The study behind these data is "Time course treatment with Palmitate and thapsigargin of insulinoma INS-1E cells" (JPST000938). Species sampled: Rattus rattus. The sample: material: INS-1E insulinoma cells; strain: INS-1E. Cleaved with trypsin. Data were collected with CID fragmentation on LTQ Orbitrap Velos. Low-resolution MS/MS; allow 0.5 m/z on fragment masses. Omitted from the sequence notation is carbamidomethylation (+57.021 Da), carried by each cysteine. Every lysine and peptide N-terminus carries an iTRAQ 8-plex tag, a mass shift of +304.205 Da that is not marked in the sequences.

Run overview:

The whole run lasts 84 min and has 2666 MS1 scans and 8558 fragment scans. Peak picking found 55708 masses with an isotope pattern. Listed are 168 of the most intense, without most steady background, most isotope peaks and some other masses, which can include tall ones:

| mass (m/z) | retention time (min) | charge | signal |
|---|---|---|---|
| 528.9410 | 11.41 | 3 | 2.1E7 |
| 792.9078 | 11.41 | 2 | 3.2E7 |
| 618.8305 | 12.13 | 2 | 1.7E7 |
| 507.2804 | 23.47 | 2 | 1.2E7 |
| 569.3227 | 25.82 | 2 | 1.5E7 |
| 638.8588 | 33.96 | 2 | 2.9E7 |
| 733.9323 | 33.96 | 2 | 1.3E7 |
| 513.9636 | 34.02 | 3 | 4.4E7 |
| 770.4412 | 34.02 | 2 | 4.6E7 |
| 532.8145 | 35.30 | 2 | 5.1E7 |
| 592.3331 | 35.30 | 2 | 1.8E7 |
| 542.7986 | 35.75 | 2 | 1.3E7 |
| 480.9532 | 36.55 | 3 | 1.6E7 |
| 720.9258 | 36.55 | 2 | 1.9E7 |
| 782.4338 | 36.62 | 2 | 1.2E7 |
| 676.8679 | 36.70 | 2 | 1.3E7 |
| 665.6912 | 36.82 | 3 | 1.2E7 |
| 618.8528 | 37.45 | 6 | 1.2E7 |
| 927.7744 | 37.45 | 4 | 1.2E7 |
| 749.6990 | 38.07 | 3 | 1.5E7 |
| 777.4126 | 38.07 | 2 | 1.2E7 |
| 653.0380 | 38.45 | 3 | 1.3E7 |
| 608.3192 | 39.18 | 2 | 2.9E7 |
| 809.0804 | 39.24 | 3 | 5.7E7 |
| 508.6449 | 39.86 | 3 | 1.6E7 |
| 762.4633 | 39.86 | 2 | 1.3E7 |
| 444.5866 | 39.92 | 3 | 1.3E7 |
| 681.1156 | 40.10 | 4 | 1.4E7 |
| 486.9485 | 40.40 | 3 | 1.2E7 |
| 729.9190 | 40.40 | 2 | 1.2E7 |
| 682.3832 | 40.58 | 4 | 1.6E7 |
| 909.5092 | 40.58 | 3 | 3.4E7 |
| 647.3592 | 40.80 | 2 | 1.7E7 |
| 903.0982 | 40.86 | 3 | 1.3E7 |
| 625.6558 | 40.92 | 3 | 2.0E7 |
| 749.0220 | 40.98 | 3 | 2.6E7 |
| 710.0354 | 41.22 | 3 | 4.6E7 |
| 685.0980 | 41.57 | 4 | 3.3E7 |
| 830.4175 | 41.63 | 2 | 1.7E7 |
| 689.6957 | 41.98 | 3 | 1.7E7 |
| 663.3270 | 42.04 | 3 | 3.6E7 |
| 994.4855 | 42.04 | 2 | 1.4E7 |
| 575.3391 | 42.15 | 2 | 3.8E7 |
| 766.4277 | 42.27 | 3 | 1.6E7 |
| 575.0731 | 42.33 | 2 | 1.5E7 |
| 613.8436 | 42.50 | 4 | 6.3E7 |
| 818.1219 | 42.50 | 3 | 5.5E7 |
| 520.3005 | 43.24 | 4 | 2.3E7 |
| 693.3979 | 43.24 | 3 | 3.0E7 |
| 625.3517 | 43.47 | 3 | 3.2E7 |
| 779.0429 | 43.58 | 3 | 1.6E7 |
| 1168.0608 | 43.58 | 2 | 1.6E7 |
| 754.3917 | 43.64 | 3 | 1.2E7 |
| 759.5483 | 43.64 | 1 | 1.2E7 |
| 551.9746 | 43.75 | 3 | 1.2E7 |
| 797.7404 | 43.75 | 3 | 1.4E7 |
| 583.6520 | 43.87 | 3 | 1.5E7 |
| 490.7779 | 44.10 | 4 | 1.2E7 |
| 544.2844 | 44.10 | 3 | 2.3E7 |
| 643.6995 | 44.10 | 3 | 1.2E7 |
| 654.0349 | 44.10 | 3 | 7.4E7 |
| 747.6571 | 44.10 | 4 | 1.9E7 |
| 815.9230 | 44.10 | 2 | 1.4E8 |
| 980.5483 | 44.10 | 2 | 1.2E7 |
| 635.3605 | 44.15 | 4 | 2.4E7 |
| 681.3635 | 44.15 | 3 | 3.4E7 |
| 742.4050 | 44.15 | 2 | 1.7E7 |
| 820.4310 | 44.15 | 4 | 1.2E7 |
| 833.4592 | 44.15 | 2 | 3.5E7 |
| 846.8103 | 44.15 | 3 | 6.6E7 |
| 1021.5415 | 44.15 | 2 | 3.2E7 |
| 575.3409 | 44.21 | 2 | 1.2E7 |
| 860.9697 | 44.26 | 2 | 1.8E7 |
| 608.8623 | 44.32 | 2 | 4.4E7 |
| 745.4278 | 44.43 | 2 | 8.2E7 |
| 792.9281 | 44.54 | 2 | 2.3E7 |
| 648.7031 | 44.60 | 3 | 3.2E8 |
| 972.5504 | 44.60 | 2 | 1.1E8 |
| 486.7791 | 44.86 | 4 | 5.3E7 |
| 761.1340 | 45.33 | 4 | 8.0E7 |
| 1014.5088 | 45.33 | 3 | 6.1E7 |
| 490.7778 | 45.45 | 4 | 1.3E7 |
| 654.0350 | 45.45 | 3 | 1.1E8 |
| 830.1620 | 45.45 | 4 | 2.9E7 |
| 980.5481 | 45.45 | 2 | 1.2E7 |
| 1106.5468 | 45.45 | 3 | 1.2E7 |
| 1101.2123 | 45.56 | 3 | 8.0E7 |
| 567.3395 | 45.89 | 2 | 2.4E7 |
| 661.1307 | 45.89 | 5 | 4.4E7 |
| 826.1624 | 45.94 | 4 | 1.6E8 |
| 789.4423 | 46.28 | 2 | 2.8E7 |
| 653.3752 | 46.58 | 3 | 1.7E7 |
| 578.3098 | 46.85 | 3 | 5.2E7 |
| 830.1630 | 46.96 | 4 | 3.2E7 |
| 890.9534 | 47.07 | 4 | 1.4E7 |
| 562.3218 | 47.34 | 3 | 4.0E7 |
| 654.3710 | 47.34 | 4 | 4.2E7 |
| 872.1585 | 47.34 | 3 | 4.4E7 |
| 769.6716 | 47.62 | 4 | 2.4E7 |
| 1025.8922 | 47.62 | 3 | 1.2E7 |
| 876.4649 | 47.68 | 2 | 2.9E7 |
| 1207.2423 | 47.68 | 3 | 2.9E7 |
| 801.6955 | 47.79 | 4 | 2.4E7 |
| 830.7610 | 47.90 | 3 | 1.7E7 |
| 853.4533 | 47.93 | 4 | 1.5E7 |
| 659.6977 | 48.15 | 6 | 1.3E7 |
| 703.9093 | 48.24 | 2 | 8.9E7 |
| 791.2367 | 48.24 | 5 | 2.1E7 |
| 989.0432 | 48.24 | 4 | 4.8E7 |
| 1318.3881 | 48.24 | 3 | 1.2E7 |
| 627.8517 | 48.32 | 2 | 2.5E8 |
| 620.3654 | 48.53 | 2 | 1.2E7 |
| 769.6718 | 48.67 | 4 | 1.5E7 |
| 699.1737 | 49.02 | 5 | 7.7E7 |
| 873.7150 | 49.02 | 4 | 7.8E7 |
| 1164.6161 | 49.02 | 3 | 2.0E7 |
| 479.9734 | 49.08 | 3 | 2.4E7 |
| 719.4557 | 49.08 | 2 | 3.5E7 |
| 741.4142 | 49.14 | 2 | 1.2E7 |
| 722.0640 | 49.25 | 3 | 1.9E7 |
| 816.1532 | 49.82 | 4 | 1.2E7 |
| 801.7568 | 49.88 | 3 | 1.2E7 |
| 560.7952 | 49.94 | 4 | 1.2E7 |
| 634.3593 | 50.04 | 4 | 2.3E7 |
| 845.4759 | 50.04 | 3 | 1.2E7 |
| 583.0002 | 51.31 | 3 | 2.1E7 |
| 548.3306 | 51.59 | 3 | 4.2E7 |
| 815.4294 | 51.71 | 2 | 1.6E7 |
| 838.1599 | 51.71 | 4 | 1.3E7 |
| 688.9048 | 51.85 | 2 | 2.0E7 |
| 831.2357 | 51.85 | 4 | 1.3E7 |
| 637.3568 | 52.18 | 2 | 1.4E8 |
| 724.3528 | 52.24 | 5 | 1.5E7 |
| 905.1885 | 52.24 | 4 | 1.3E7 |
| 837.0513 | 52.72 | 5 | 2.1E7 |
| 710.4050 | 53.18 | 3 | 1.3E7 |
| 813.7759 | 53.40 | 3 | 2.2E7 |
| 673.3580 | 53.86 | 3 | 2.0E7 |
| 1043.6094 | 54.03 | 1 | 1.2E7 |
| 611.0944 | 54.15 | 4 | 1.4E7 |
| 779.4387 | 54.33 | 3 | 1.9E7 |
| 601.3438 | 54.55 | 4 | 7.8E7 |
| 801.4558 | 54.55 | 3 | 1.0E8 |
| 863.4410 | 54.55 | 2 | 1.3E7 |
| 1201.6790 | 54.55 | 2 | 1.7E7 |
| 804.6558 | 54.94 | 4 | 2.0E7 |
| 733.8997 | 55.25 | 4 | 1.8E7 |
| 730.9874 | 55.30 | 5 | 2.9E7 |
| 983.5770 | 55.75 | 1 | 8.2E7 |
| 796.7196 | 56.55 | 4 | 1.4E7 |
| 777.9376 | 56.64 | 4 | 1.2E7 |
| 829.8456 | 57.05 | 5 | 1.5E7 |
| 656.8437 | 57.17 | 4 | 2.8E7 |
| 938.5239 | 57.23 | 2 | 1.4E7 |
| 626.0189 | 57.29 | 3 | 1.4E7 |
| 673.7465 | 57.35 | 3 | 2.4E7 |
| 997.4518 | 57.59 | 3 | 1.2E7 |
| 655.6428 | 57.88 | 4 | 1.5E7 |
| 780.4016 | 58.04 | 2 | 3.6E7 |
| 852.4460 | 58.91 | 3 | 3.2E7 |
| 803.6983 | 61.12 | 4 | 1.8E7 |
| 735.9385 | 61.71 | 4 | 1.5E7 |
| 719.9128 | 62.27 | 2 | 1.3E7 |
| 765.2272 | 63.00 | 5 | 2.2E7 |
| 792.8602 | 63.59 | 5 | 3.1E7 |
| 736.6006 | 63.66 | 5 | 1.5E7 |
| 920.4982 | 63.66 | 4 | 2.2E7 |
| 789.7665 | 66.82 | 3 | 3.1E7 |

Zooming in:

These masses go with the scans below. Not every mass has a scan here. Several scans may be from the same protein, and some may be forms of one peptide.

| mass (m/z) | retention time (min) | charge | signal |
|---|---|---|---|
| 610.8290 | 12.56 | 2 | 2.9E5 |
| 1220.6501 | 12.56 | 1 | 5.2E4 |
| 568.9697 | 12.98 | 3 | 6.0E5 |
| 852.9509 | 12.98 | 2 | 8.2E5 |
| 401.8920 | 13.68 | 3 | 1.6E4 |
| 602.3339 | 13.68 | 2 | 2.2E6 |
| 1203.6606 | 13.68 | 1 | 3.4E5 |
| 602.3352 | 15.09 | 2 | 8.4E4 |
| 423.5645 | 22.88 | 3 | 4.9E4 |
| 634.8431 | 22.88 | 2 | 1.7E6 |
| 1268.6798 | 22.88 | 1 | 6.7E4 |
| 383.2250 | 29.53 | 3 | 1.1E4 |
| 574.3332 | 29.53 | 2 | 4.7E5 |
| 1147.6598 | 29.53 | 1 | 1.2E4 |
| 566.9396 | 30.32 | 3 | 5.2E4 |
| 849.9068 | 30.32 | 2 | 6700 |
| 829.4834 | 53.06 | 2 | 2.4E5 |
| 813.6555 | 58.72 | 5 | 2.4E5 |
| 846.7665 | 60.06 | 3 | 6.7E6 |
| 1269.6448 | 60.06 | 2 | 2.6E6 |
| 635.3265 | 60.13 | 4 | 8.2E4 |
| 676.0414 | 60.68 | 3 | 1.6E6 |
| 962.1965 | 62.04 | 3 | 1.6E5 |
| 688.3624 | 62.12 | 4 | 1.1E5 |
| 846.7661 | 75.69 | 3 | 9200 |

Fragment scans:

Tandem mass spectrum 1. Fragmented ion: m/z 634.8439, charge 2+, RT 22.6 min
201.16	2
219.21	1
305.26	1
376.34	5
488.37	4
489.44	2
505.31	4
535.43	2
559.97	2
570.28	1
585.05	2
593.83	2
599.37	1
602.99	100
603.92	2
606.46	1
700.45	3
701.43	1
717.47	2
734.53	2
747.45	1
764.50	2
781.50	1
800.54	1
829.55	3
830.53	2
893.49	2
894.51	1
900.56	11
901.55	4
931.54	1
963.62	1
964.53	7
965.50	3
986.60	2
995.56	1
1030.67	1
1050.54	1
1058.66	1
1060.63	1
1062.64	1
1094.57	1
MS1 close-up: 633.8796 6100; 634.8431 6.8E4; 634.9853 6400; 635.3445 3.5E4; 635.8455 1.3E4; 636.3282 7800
Proposed peptide: AEM[+15.9949]ETLVR (confidence 0.90)
From: Dihydropyrimidinase-related protein 5 (Dpysl5, Q9JHU0, Rattus norvegicus)
Peak labels: 488.37 y4 | 893.49 y7 | 376.34 b1 | 505.31 b2 | 995.56 b6 | 489.44 y4 M+1 | 894.51 y7 M+1

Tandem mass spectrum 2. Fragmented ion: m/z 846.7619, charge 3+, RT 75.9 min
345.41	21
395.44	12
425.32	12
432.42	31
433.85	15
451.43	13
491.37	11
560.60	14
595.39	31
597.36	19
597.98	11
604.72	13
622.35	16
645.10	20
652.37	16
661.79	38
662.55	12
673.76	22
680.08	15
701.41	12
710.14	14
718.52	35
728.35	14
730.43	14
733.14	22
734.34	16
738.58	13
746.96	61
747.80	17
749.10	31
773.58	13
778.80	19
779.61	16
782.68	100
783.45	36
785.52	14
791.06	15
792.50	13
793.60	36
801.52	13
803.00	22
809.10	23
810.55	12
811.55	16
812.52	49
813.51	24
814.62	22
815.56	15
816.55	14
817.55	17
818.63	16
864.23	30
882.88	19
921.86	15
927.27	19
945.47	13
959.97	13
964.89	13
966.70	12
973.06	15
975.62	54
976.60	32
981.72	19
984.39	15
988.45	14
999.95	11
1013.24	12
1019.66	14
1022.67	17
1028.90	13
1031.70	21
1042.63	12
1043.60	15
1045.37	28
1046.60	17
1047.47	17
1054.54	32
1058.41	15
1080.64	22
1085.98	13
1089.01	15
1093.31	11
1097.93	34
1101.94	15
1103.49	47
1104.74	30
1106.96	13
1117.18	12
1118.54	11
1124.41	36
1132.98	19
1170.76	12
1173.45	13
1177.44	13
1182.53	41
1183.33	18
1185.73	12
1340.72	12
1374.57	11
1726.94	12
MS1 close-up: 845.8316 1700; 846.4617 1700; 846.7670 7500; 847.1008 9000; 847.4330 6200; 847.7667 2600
Proposed peptide: EYSPSLVLELGAYCGYSAVR (confidence 0.99)
From: Catechol O-methyltransferase (Comt, P22734, Rattus norvegicus)
Peak labels: 345.41 y3 | 432.42 y4 | 595.39 y5 | 652.37 y6 | 812.52 y7 | 975.62 y8 | 1103.49 y10 | 673.76 y12²⁺ | 597.36 b2 | 981.72 b6 | 1080.64 b7 | 718.52 b10²⁺ | 746.96 b11²⁺ | 782.68 b12²⁺ | 1726.94 b13 | 864.23 b13²⁺ | 1097.93 b17²⁺ | 1182.53 b19²⁺ | 1124.41 b18-H2O²⁺ | 813.51 y7 M+1 | 976.60 y8 M+1

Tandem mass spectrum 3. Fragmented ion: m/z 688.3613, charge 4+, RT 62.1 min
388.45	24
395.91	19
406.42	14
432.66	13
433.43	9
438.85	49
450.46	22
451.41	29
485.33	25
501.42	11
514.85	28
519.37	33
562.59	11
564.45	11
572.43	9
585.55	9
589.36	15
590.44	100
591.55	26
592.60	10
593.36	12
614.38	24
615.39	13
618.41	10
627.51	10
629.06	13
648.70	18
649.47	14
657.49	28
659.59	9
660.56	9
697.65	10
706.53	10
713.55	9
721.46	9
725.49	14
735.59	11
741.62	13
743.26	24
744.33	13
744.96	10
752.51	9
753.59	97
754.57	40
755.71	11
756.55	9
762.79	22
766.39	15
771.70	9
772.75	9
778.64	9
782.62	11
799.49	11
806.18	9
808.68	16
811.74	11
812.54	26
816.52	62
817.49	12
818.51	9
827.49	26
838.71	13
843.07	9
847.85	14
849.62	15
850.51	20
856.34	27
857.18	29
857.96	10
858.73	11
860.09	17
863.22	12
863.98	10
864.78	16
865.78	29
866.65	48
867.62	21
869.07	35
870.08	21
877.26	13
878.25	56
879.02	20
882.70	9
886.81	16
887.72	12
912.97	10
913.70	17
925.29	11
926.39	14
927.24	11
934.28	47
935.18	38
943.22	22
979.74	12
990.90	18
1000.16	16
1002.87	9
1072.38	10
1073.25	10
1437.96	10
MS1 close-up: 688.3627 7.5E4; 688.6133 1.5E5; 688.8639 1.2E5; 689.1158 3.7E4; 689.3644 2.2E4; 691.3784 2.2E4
Proposed peptide: TLAYIITELDEREREEFYR (confidence 0.99)
From: V-type proton ATPase subunit D (Atp6v1d, A0A8I6A161, Rattus norvegicus)
Peak labels: 485.33 y3 | 614.38 y4 | 450.46 y6²⁺ | 657.49 y9²⁺ | 438.85 y9³⁺ | 771.70 y11²⁺ | 943.22 y14²⁺ | 406.42 b1 | 519.37 b2 | 590.44 b3 | 753.59 b4 | 866.65 b5 | 979.74 b6 | 1437.96 b10 | 501.42 b2-H2O | 572.43 b3-H2O | 514.85 y7²⁺ or y11³⁺ | 725.49 a4 or y5-H2O | 591.55 b3 M+1 | 615.39 y4 M+1 | 754.57 b4 M+1 | 867.62 b5 M+1

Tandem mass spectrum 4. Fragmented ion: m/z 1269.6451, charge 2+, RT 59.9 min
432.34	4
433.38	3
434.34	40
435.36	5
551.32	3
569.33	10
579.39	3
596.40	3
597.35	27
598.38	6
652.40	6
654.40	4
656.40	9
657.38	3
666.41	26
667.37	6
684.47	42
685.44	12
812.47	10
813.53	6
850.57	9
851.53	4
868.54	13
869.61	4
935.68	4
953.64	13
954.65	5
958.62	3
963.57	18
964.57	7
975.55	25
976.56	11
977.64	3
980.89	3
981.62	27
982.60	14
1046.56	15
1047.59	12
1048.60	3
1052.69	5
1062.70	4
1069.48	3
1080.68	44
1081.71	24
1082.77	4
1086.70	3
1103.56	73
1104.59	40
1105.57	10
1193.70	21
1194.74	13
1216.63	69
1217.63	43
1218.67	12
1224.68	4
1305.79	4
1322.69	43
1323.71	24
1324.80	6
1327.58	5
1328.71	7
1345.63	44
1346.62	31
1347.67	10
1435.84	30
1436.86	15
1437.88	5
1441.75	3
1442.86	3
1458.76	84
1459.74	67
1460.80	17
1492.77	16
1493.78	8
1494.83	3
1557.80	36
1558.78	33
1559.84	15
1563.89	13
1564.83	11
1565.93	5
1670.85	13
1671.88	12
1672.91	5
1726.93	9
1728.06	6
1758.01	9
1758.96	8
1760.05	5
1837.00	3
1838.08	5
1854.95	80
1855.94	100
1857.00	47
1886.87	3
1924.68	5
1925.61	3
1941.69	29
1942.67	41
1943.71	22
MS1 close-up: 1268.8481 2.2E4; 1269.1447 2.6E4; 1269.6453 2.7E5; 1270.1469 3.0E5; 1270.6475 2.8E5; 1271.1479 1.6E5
Same neutral mass as scan 2, in a different charge state, but 16 min earlier. Recurring here: scan 2's b6, b7, b13, y4, y6, y7, y8 and y10.
Proposed peptide: EYSPSLVLELGAYCGYSAVR (confidence 0.99)
From: Catechol O-methyltransferase (Comt, P22734, Rattus norvegicus)
Peak labels: 432.34 y4 | 652.40 y6 | 812.47 y7 | 975.55 y8 | 1046.56 y9 | 1103.56 y10 | 1216.63 y11 | 1345.63 y12 | 1458.76 y13 | 1557.80 y14 | 1670.85 y15 | 1758.01 y16 | 1854.95 y17 | 434.34 b1 | 597.35 b2 | 684.47 b3 | 868.54 b5 | 981.62 b6 | 1080.68 b7 | 1193.70 b8 | 1322.69 b9 | 1435.84 b10 | 1492.77 b11 | 1563.89 b12 | 1726.93 b13 | 1886.87 b14 | 1327.58 y12-H2O | 1328.71 y12-NH3 | 1441.75 y13-NH3 | 1837.00 y17-H2O | 579.39 b2-H2O | 666.41 b3-H2O | 850.57 b5-H2O | 963.57 b6-H2O | 1062.70 b7-H2O | 569.33 a2 | 656.40 a3 | 953.64 a6 | 1052.69 a7 | 435.36 b1 M+1 | 598.38 b2 M+1 | 685.44 b3 M+1 | 813.53 y7 M+1 | 851.53 b5-H2O M+1 | 869.61 b5 M+1 | 976.56 y8 M+1 | 982.60 b6 M+1 | 1047.59 y9 M+1 | 1081.71 b7 M+1 | 1104.59 y10 M+1 | 1194.74 b8 M+1 | 1217.63 y11 M+1 | 1323.71 b9 M+1 | 1346.62 y12 M+1 | 1436.86 b10 M+1 | 1442.86 y13-NH3 M+1 | 1459.74 y13 M+1 | 1493.78 b11 M+1 | 1558.78 y14 M+1 | 1564.83 b12 M+1 | 1671.88 y15 M+1 | 1728.06 b13 M+1 | 1758.96 y16 M+1 | 1855.94 y17 M+1

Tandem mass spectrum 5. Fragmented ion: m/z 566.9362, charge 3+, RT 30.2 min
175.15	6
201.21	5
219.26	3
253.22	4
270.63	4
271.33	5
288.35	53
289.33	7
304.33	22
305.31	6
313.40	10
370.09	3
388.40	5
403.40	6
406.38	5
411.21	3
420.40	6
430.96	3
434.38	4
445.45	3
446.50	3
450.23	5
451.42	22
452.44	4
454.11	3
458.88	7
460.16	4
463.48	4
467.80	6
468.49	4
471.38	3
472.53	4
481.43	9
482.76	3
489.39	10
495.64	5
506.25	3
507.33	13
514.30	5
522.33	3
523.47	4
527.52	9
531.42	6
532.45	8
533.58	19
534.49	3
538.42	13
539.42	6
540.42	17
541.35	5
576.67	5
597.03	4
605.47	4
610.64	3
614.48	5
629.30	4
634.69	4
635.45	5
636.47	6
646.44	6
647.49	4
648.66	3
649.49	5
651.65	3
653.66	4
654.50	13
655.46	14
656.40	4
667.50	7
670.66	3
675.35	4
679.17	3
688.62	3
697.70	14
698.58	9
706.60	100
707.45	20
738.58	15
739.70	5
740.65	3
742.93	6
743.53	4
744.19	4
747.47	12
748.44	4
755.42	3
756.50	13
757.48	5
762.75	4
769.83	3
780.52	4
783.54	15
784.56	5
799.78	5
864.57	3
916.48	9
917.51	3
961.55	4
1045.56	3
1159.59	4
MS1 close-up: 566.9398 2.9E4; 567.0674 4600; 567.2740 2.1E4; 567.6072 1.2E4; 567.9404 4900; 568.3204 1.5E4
Proposed peptide: TTFECTDHDLR (confidence 0.99)
From: Transcription termination factor 2, mitochondrial (Mterf2, Q5XIE2, Rattus norvegicus)
Peak labels: 175.15 y1 | 288.35 y2 | 403.40 y3 | 540.42 y4 | 655.46 y5 | 756.50 y6 | 916.48 y7 | 458.88 y7²⁺ | 1045.56 y8 | 406.38 b1 | 507.33 b2 | 654.50 b3 | 783.54 b4 | 1159.59 b7 | 706.60 b9²⁺ | 489.39 b2-H2O | 636.47 b3-H2O | 697.70 b9-H2O²⁺ | 541.35 y4 M+1 | 656.40 y5 M+1 | 757.48 y6 M+1 | 784.56 b4 M+1 | 917.51 y7 M+1

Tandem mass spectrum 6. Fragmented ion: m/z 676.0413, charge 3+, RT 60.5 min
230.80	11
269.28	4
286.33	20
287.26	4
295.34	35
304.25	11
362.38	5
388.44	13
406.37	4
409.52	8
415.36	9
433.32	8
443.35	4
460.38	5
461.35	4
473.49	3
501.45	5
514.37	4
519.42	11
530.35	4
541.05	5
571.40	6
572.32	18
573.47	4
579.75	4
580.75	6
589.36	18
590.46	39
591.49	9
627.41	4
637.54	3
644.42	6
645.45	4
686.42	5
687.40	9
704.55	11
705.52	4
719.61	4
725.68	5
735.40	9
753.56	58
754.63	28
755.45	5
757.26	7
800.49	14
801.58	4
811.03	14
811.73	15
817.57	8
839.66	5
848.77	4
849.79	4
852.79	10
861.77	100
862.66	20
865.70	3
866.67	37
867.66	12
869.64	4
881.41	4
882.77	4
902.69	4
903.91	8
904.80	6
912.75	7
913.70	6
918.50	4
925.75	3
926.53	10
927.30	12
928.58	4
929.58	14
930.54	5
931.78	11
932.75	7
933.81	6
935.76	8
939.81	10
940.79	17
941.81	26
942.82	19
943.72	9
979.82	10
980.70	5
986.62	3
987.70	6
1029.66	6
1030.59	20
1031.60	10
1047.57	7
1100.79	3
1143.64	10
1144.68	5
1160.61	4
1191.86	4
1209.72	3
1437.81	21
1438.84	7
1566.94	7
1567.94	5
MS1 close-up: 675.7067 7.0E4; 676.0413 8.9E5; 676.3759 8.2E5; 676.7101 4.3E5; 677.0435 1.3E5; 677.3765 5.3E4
Relative to scan 3, this peptide measures about 724.31 Da lighter. Shared peaks include that scan's b1, b2, b3, b4, b5, b6 and b10. Shifted by that mass, divided by the ion's charge: scan 3's y9²⁺ to 295.34 (y4²⁺ here).
Proposed peptide: TLAYIITELDERER (confidence 0.99)
From: V-type proton ATPase subunit D (Atp6v1d, A0A8I6A161, Rattus norvegicus)
Peak labels: 304.25 y2 | 460.38 y3 | 230.80 y3²⁺ | 589.36 y4 | 295.34 y4²⁺ | 704.55 y5 | 817.57 y6 | 1047.57 y8 | 1160.61 y9 | 637.54 y10²⁺ | 811.03 y13²⁺ | 406.37 b1 | 519.42 b2 | 590.46 b3 | 753.56 b4 | 866.67 b5 | 979.82 b6 | 1209.72 b8 | 1437.81 b10 | 1566.94 b11 | 861.77 b12²⁺ | 926.53 b13²⁺ | 443.35 y3-NH3 | 571.40 y4-H2O | 686.42 y5-H2O | 687.40 y5-NH3 | 800.49 y6-NH3 | 929.58 y7-NH3 | 1030.59 y8-NH3 | 1143.64 y9-NH3 | 501.45 b2-H2O | 735.40 b4-H2O | 286.33 y2-H2O or y4-H2O²⁺ | 591.49 b3 M+1 | 705.52 y5 M+1 | 801.58 y6-NH3 M+1 | 867.66 b5 M+1 | 930.54 y7-NH3 M+1 | 980.70 b6 M+1 | 1031.60 y8-NH3 M+1 | 1144.68 y9-NH3 M+1 | 1438.84 b10 M+1 | 1567.94 b11 M+1

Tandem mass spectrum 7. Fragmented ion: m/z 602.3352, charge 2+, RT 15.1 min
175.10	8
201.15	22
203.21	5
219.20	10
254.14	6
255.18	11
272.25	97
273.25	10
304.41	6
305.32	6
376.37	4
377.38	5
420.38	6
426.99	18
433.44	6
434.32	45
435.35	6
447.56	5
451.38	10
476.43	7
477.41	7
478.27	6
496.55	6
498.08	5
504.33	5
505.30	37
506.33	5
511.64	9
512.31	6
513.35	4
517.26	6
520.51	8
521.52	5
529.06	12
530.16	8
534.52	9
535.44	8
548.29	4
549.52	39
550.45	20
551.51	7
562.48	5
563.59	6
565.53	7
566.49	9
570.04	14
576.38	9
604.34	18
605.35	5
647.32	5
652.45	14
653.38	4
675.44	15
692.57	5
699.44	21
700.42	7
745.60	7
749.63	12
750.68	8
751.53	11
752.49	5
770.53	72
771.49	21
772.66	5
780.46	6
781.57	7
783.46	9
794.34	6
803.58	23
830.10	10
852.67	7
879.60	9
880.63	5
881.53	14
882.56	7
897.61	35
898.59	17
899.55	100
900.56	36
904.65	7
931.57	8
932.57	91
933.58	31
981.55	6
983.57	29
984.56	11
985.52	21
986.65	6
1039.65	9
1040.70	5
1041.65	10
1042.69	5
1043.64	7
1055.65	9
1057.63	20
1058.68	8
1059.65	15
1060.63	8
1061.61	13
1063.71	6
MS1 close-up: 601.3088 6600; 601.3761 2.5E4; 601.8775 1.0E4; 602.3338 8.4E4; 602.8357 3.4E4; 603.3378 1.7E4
Proposed peptide: EAVAQEPR (confidence 0.99)
From: Islet cell autoantigen 1 (Ica1, Q63054, Rattus norvegicus)
Peak labels: 175.10 y1 | 272.25 y2 | 699.44 y6 | 770.53 y7 | 434.32 b1 | 505.30 b2 | 604.34 b3 | 675.44 b4 | 803.58 b5 | 932.57 b6 | 255.18 y2-NH3 | 512.31 y4-NH3 | 576.38 a3 | 435.35 b1 M+1 | 506.33 b2 M+1 | 605.35 b3 M+1 | 700.42 y6 M+1 | 771.49 y7 M+1 | 933.58 b6 M+1

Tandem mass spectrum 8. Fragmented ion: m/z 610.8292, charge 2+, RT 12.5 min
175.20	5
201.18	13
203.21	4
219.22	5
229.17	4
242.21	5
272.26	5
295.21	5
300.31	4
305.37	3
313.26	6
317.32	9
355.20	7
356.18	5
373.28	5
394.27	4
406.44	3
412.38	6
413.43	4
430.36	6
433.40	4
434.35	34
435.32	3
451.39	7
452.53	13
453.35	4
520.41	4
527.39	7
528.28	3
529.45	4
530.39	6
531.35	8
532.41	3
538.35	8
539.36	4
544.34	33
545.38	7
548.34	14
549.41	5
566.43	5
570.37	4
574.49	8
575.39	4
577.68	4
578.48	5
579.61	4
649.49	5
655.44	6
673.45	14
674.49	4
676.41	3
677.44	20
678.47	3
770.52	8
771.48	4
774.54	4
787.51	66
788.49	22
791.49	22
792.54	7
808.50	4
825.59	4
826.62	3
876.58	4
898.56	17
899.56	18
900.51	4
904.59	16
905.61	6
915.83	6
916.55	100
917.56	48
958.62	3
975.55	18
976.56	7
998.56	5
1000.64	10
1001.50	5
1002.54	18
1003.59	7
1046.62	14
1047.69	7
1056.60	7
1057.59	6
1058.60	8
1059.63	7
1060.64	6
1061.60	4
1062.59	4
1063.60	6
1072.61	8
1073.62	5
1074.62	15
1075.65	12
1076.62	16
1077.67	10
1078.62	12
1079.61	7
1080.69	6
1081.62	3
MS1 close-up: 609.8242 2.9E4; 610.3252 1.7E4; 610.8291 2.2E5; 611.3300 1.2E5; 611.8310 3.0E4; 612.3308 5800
Proposed peptide: ENENIAAR (confidence 0.99)
From: Golgin B1 (Golgb1, G3V6A8, Rattus norvegicus)
Peak labels: 175.20 y1 | 317.32 y3 | 430.36 y4 | 544.34 y5 | 673.45 y6 | 787.51 y7 | 434.35 b1 | 548.34 b2 | 677.44 b3 | 791.49 b4 | 904.59 b5 | 975.55 b6 | 1046.62 b7 | 229.17 y2-NH3 | 527.39 y5-NH3 | 655.44 y6-H2O | 530.39 b2-H2O | 531.35 b2-NH3 | 774.54 b4-NH3 | 958.62 b6-NH3 | 406.44 a1 | 520.41 a2 | 649.49 a3 | 435.32 b1 M+1 | 528.28 y5-NH3 M+1 | 532.41 b2-NH3 M+1 | 545.38 y5 M+1 | 549.41 b2 M+1 | 674.49 y6 M+1 | 678.47 b3 M+1 | 788.49 y7 M+1 | 792.54 b4 M+1 | 905.61 b5 M+1 | 976.56 b6 M+1 | 1047.69 b7 M+1

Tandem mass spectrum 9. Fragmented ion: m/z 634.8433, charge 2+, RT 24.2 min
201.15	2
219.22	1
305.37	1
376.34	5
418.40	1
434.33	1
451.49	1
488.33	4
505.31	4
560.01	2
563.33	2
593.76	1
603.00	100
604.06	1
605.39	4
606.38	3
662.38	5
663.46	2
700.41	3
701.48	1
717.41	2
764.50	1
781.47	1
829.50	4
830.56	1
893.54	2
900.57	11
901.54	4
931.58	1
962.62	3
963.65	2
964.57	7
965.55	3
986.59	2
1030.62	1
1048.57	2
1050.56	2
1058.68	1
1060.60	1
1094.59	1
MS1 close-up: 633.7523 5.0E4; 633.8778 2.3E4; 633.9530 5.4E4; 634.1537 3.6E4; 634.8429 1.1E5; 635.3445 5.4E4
Same precursor as scan 1, but 2 min later. The peaks in common include that scan's b1, b2 and y7.
Proposed peptide: AEM[+15.9949]ETLVR (confidence 0.90)
From: Dihydropyrimidinase-related protein 5 (Dpysl5, Q9JHU0, Rattus norvegicus)
Peak labels: 893.54 y7 | 376.34 b1 | 505.31 b2 | 781.47 b4

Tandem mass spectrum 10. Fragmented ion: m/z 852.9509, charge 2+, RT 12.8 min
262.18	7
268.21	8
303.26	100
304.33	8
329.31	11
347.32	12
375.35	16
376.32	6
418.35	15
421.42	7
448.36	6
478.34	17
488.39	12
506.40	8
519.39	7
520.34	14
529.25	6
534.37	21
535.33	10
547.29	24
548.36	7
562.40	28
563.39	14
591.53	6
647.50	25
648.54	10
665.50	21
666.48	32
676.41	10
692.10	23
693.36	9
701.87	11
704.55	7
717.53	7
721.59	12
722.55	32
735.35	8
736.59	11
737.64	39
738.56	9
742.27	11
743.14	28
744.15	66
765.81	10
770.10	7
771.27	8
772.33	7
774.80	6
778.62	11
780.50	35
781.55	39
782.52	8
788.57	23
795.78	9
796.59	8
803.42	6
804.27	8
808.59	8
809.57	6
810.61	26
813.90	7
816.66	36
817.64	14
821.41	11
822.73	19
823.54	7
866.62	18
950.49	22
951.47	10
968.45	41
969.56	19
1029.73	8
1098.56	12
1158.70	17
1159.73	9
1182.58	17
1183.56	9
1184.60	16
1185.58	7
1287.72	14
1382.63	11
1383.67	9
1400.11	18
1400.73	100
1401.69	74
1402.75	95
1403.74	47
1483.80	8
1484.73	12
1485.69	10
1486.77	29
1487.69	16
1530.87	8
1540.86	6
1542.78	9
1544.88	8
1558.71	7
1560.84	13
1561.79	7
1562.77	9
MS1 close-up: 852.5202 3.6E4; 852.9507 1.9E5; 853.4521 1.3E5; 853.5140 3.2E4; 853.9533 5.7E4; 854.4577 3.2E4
Proposed peptide: KEYEEDGAR (confidence 0.99)
From: Alpha-centractin (Actr1a, P85515, Rattus norvegicus)
Peak labels: 303.26 y3 | 418.35 y4 | 547.29 y5 | 676.41 y6 | 968.45 y8 | 737.64 b1 | 866.62 b2 | 1029.73 b3 | 1158.70 b4 | 1287.72 b5 | 1402.75 b6 | 1530.87 b8 | 529.25 y5-H2O | 821.41 y7-H2O | 548.36 y5 M+1 | 738.56 b1 M+1 | 969.56 y8 M+1 | 1159.73 b4 M+1 | 1403.74 b6 M+1

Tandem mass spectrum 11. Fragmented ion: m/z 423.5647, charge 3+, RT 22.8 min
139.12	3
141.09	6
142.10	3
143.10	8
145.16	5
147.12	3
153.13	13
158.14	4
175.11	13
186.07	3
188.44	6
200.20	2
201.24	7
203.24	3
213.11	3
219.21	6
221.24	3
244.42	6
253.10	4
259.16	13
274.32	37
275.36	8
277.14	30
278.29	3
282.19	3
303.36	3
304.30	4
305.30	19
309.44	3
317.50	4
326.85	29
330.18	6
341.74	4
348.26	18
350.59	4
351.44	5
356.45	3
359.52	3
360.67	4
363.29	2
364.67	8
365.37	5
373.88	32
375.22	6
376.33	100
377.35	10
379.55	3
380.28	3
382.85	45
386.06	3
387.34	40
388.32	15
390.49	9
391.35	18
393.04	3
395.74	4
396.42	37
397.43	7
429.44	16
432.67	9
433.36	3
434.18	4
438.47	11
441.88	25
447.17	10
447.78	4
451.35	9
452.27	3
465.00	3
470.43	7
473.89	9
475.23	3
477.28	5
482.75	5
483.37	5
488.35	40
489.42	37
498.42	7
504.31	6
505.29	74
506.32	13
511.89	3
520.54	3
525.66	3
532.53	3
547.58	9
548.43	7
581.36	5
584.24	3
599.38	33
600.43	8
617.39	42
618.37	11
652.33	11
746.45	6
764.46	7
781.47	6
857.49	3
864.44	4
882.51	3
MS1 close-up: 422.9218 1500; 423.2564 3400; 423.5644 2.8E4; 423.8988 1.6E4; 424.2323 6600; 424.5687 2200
The same neutral mass as scan 9, at another charge. Recurring here: that scan's b1, b2 and b4.
Proposed peptide: AEM[+15.9949]ETLVR (confidence 0.99)
From: Dihydropyrimidinase-related protein 5 (Dpysl5, Q9JHU0, Rattus norvegicus)
Peak labels: 175.11 y1 | 274.32 y2 | 387.34 y3 | 488.35 y4 | 617.39 y5 | 764.46 y6 | 382.85 y6²⁺ | 447.17 y7²⁺ | 376.33 b1 | 505.29 b2 | 652.33 b3 | 326.85 b3²⁺ | 781.47 b4 | 391.35 b4²⁺ | 882.51 b5 | 441.88 b5²⁺ | 438.47 y7-H2O²⁺ | 432.67 b5-H2O²⁺ | 348.26 a1 | 477.28 a2 | 377.35 b1 M+1 | 388.32 y3 M+1 | 506.32 b2 M+1 | 618.37 y5 M+1

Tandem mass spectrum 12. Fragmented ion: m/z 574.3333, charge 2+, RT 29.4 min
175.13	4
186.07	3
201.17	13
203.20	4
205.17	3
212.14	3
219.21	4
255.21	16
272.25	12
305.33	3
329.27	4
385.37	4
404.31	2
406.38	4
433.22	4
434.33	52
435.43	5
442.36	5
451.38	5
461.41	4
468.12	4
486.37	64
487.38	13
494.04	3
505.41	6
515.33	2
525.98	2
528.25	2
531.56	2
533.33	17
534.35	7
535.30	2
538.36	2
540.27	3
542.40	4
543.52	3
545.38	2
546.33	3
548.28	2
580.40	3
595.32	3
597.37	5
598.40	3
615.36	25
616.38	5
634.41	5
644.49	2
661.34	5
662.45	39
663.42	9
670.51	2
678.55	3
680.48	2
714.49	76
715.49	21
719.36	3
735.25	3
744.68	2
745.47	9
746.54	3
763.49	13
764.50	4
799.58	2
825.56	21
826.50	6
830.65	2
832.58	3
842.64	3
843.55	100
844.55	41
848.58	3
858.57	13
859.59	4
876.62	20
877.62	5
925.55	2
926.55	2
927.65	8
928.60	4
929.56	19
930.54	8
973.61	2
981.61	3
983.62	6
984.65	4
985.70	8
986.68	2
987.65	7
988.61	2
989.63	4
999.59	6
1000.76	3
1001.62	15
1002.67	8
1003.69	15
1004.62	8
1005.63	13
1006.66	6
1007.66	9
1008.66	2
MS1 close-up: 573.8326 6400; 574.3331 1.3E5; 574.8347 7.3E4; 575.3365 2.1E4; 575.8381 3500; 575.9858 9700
Proposed peptide: EVETLPR (confidence 0.99)
From: Utrophin (Utrn, G3V7L1, Rattus norvegicus)
Peak labels: 175.13 y1 | 272.25 y2 | 385.37 y3 | 486.37 y4 | 615.36 y5 | 714.49 y6 | 434.33 b1 | 533.33 b2 | 662.45 b3 | 763.49 b4 | 876.62 b5 | 973.61 b6 | 255.21 y2-NH3 | 597.37 y5-H2O | 515.33 b2-H2O | 644.49 b3-H2O | 745.47 b4-H2O | 858.57 b5-H2O | 406.38 a1 | 505.41 a2 | 634.41 a3 | 848.58 a5 | 435.43 b1 M+1 | 487.38 y4 M+1 | 534.35 b2 M+1 | 616.38 y5 M+1 | 663.42 b3 M+1 | 715.49 y6 M+1 | 746.54 b4-H2O M+1 | 764.50 b4 M+1 | 859.59 b5-H2O M+1 | 877.62 b5 M+1

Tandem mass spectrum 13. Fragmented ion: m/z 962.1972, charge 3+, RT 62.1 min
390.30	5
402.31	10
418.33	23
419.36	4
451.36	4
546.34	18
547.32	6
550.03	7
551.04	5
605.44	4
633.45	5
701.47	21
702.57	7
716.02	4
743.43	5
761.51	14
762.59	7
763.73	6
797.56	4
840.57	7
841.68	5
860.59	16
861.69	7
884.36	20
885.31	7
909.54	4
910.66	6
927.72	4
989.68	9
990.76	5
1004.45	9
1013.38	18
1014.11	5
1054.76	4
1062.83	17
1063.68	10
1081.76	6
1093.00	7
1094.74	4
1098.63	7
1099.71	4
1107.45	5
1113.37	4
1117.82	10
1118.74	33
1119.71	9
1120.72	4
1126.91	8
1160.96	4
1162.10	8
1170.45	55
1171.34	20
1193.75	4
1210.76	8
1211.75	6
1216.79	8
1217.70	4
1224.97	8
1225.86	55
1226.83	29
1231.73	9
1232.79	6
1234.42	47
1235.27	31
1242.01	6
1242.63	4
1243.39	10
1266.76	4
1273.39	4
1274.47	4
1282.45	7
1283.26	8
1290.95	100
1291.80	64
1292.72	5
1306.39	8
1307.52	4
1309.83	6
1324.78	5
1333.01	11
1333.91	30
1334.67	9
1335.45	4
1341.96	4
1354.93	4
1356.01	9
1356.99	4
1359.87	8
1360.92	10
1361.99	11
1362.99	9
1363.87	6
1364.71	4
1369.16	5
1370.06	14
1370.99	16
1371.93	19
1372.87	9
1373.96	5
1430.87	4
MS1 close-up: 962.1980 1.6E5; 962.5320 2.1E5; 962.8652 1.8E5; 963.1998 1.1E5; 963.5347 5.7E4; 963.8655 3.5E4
Proposed peptide: LQSQVEELQAQVEQLRGLEQVR (confidence 0.99)
From: Similar to paraneoplastic antigen (Predicted) (Cdr2l, A6HKM0, Rattus norvegicus)
Peak labels: 402.31 y3 | 701.47 y6 | 1098.63 y9 | 884.36 y15²⁺ | 1013.38 y17²⁺ | 1062.83 y18²⁺ | 1126.91 y19²⁺ | 1170.45 y20²⁺ | 1234.42 y21²⁺ | 418.33 b1 | 546.34 b2 | 633.45 b3 | 761.51 b4 | 860.59 b5 | 989.68 b6 | 1118.74 b7 | 1231.73 b8 | 1359.87 b9 | 1430.87 b10 | 1306.39 b20²⁺ | 1356.01 b21²⁺ | 840.57 y7-NH3 | 1210.76 y10-NH3 | 1309.83 y11-NH3 | 1117.82 y19-H2O²⁺ | 605.44 a3 | 419.36 b1 M+1 | 547.32 b2 M+1 | 702.57 y6 M+1 | 762.59 b4 M+1 | 861.69 b5 M+1 | 990.76 b6 M+1 | 1099.71 y9 M+1 | 1119.71 b7 M+1 | 1211.75 y10-NH3 M+1 | 1232.79 b8 M+1

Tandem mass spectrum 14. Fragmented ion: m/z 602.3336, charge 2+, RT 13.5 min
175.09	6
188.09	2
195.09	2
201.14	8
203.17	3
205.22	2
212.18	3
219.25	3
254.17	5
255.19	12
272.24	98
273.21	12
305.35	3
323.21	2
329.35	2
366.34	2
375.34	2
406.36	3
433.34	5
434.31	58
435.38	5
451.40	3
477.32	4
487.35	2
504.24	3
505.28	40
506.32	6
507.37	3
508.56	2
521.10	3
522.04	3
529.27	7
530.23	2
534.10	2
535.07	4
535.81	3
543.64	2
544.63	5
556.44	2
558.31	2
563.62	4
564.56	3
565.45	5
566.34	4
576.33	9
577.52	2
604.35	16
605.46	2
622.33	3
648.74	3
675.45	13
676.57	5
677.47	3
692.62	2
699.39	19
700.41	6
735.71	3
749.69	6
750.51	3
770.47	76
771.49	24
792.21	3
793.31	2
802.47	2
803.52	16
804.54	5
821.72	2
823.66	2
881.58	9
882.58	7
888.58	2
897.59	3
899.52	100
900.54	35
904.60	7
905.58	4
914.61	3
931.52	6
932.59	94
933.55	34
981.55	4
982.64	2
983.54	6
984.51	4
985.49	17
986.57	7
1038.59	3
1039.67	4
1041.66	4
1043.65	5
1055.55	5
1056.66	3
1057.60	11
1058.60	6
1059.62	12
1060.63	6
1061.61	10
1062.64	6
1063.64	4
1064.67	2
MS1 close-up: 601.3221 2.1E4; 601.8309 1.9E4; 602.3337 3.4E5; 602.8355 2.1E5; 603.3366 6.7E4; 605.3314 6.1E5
The same precursor as scan 7, but 2 min earlier. Shared peaks include that scan's b3, b4, b5, b6, y1, y2, y6 and y7.
Proposed peptide: EAVAQEPR (confidence 0.99)
From: Islet cell autoantigen 1 (Ica1, Q63054, Rattus norvegicus)
Peak labels: 175.09 y1 | 272.24 y2 | 529.27 y4 | 699.39 y6 | 770.47 y7 | 434.31 b1 | 505.28 b2 | 604.35 b3 | 675.45 b4 | 803.52 b5 | 932.59 b6 | 254.17 y2-H2O | 255.19 y2-NH3 | 487.35 b2-H2O | 914.61 b6-H2O | 406.36 a1 | 477.32 a2 | 576.33 a3 | 435.38 b1 M+1 | 506.32 b2 M+1 | 530.23 y4 M+1 | 605.46 b3 M+1 | 676.57 b4 M+1 | 700.41 y6 M+1 | 771.49 y7 M+1 | 804.54 b5 M+1 | 933.55 b6 M+1

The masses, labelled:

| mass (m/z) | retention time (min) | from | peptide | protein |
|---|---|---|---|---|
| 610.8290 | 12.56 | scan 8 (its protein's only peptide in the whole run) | ENENIAAR | Golgb1 (rests on one peptide) |
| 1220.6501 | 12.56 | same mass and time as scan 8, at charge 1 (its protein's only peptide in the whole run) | ENENIAAR | Golgb1 (rests on one peptide) |
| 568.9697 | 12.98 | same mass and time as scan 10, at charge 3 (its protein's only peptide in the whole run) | KEYEEDGAR | Actr1a (rests on one peptide) |
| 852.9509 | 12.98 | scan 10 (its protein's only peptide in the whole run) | KEYEEDGAR | Actr1a (rests on one peptide) |
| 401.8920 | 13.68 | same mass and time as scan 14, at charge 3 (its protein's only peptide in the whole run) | EAVAQEPR | Ica1 (rests on one peptide) |
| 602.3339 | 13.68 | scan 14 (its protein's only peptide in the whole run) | EAVAQEPR | Ica1 (rests on one peptide) |
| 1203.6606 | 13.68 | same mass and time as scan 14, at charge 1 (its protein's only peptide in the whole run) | EAVAQEPR | Ica1 (rests on one peptide) |
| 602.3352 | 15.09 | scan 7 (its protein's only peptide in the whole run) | EAVAQEPR | Ica1 (rests on one peptide) |
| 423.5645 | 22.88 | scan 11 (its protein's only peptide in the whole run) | AEM[+15.9949]ETLVR | Dpysl5 (rests on one peptide) |
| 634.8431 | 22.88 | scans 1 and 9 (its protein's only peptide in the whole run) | AEM[+15.9949]ETLVR | Dpysl5 (rests on one peptide) |
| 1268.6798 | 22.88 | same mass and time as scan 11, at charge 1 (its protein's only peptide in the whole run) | AEM[+15.9949]ETLVR | Dpysl5 (rests on one peptide) |
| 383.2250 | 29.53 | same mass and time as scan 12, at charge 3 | EVETLPR | Utrn |
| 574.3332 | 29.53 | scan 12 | EVETLPR | Utrn |
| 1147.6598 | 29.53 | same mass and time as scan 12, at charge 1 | EVETLPR | Utrn |
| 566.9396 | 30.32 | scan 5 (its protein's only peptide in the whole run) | TTFECTDHDLR | Mterf2 (rests on one peptide) |
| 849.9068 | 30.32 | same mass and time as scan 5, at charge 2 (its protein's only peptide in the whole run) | TTFECTDHDLR | Mterf2 (rests on one peptide) |
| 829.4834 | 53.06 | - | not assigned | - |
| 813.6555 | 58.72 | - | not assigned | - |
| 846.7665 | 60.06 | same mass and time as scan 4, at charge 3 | EYSPSLVLELGAYCGYSAVR | Comt |
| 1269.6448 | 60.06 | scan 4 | EYSPSLVLELGAYCGYSAVR | Comt |
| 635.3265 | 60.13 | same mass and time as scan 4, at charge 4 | EYSPSLVLELGAYCGYSAVR | Comt |
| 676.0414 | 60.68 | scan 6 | TLAYIITELDERER | Atp6v1d |
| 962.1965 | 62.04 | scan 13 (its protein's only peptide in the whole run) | LQSQVEELQAQVEQLRGLEQVR | Cdr2l (rests on one peptide) |
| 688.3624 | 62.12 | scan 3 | TLAYIITELDEREREEFYR | Atp6v1d |
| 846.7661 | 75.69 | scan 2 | EYSPSLVLELGAYCGYSAVR | Comt |

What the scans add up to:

- Scans 3 and 6: 2 peptides of V-type proton ATPase subunit D (Atp6v1d, A0A8I6A161, Rattus norvegicus). These scans cover residues 183-201 of its 247 residues.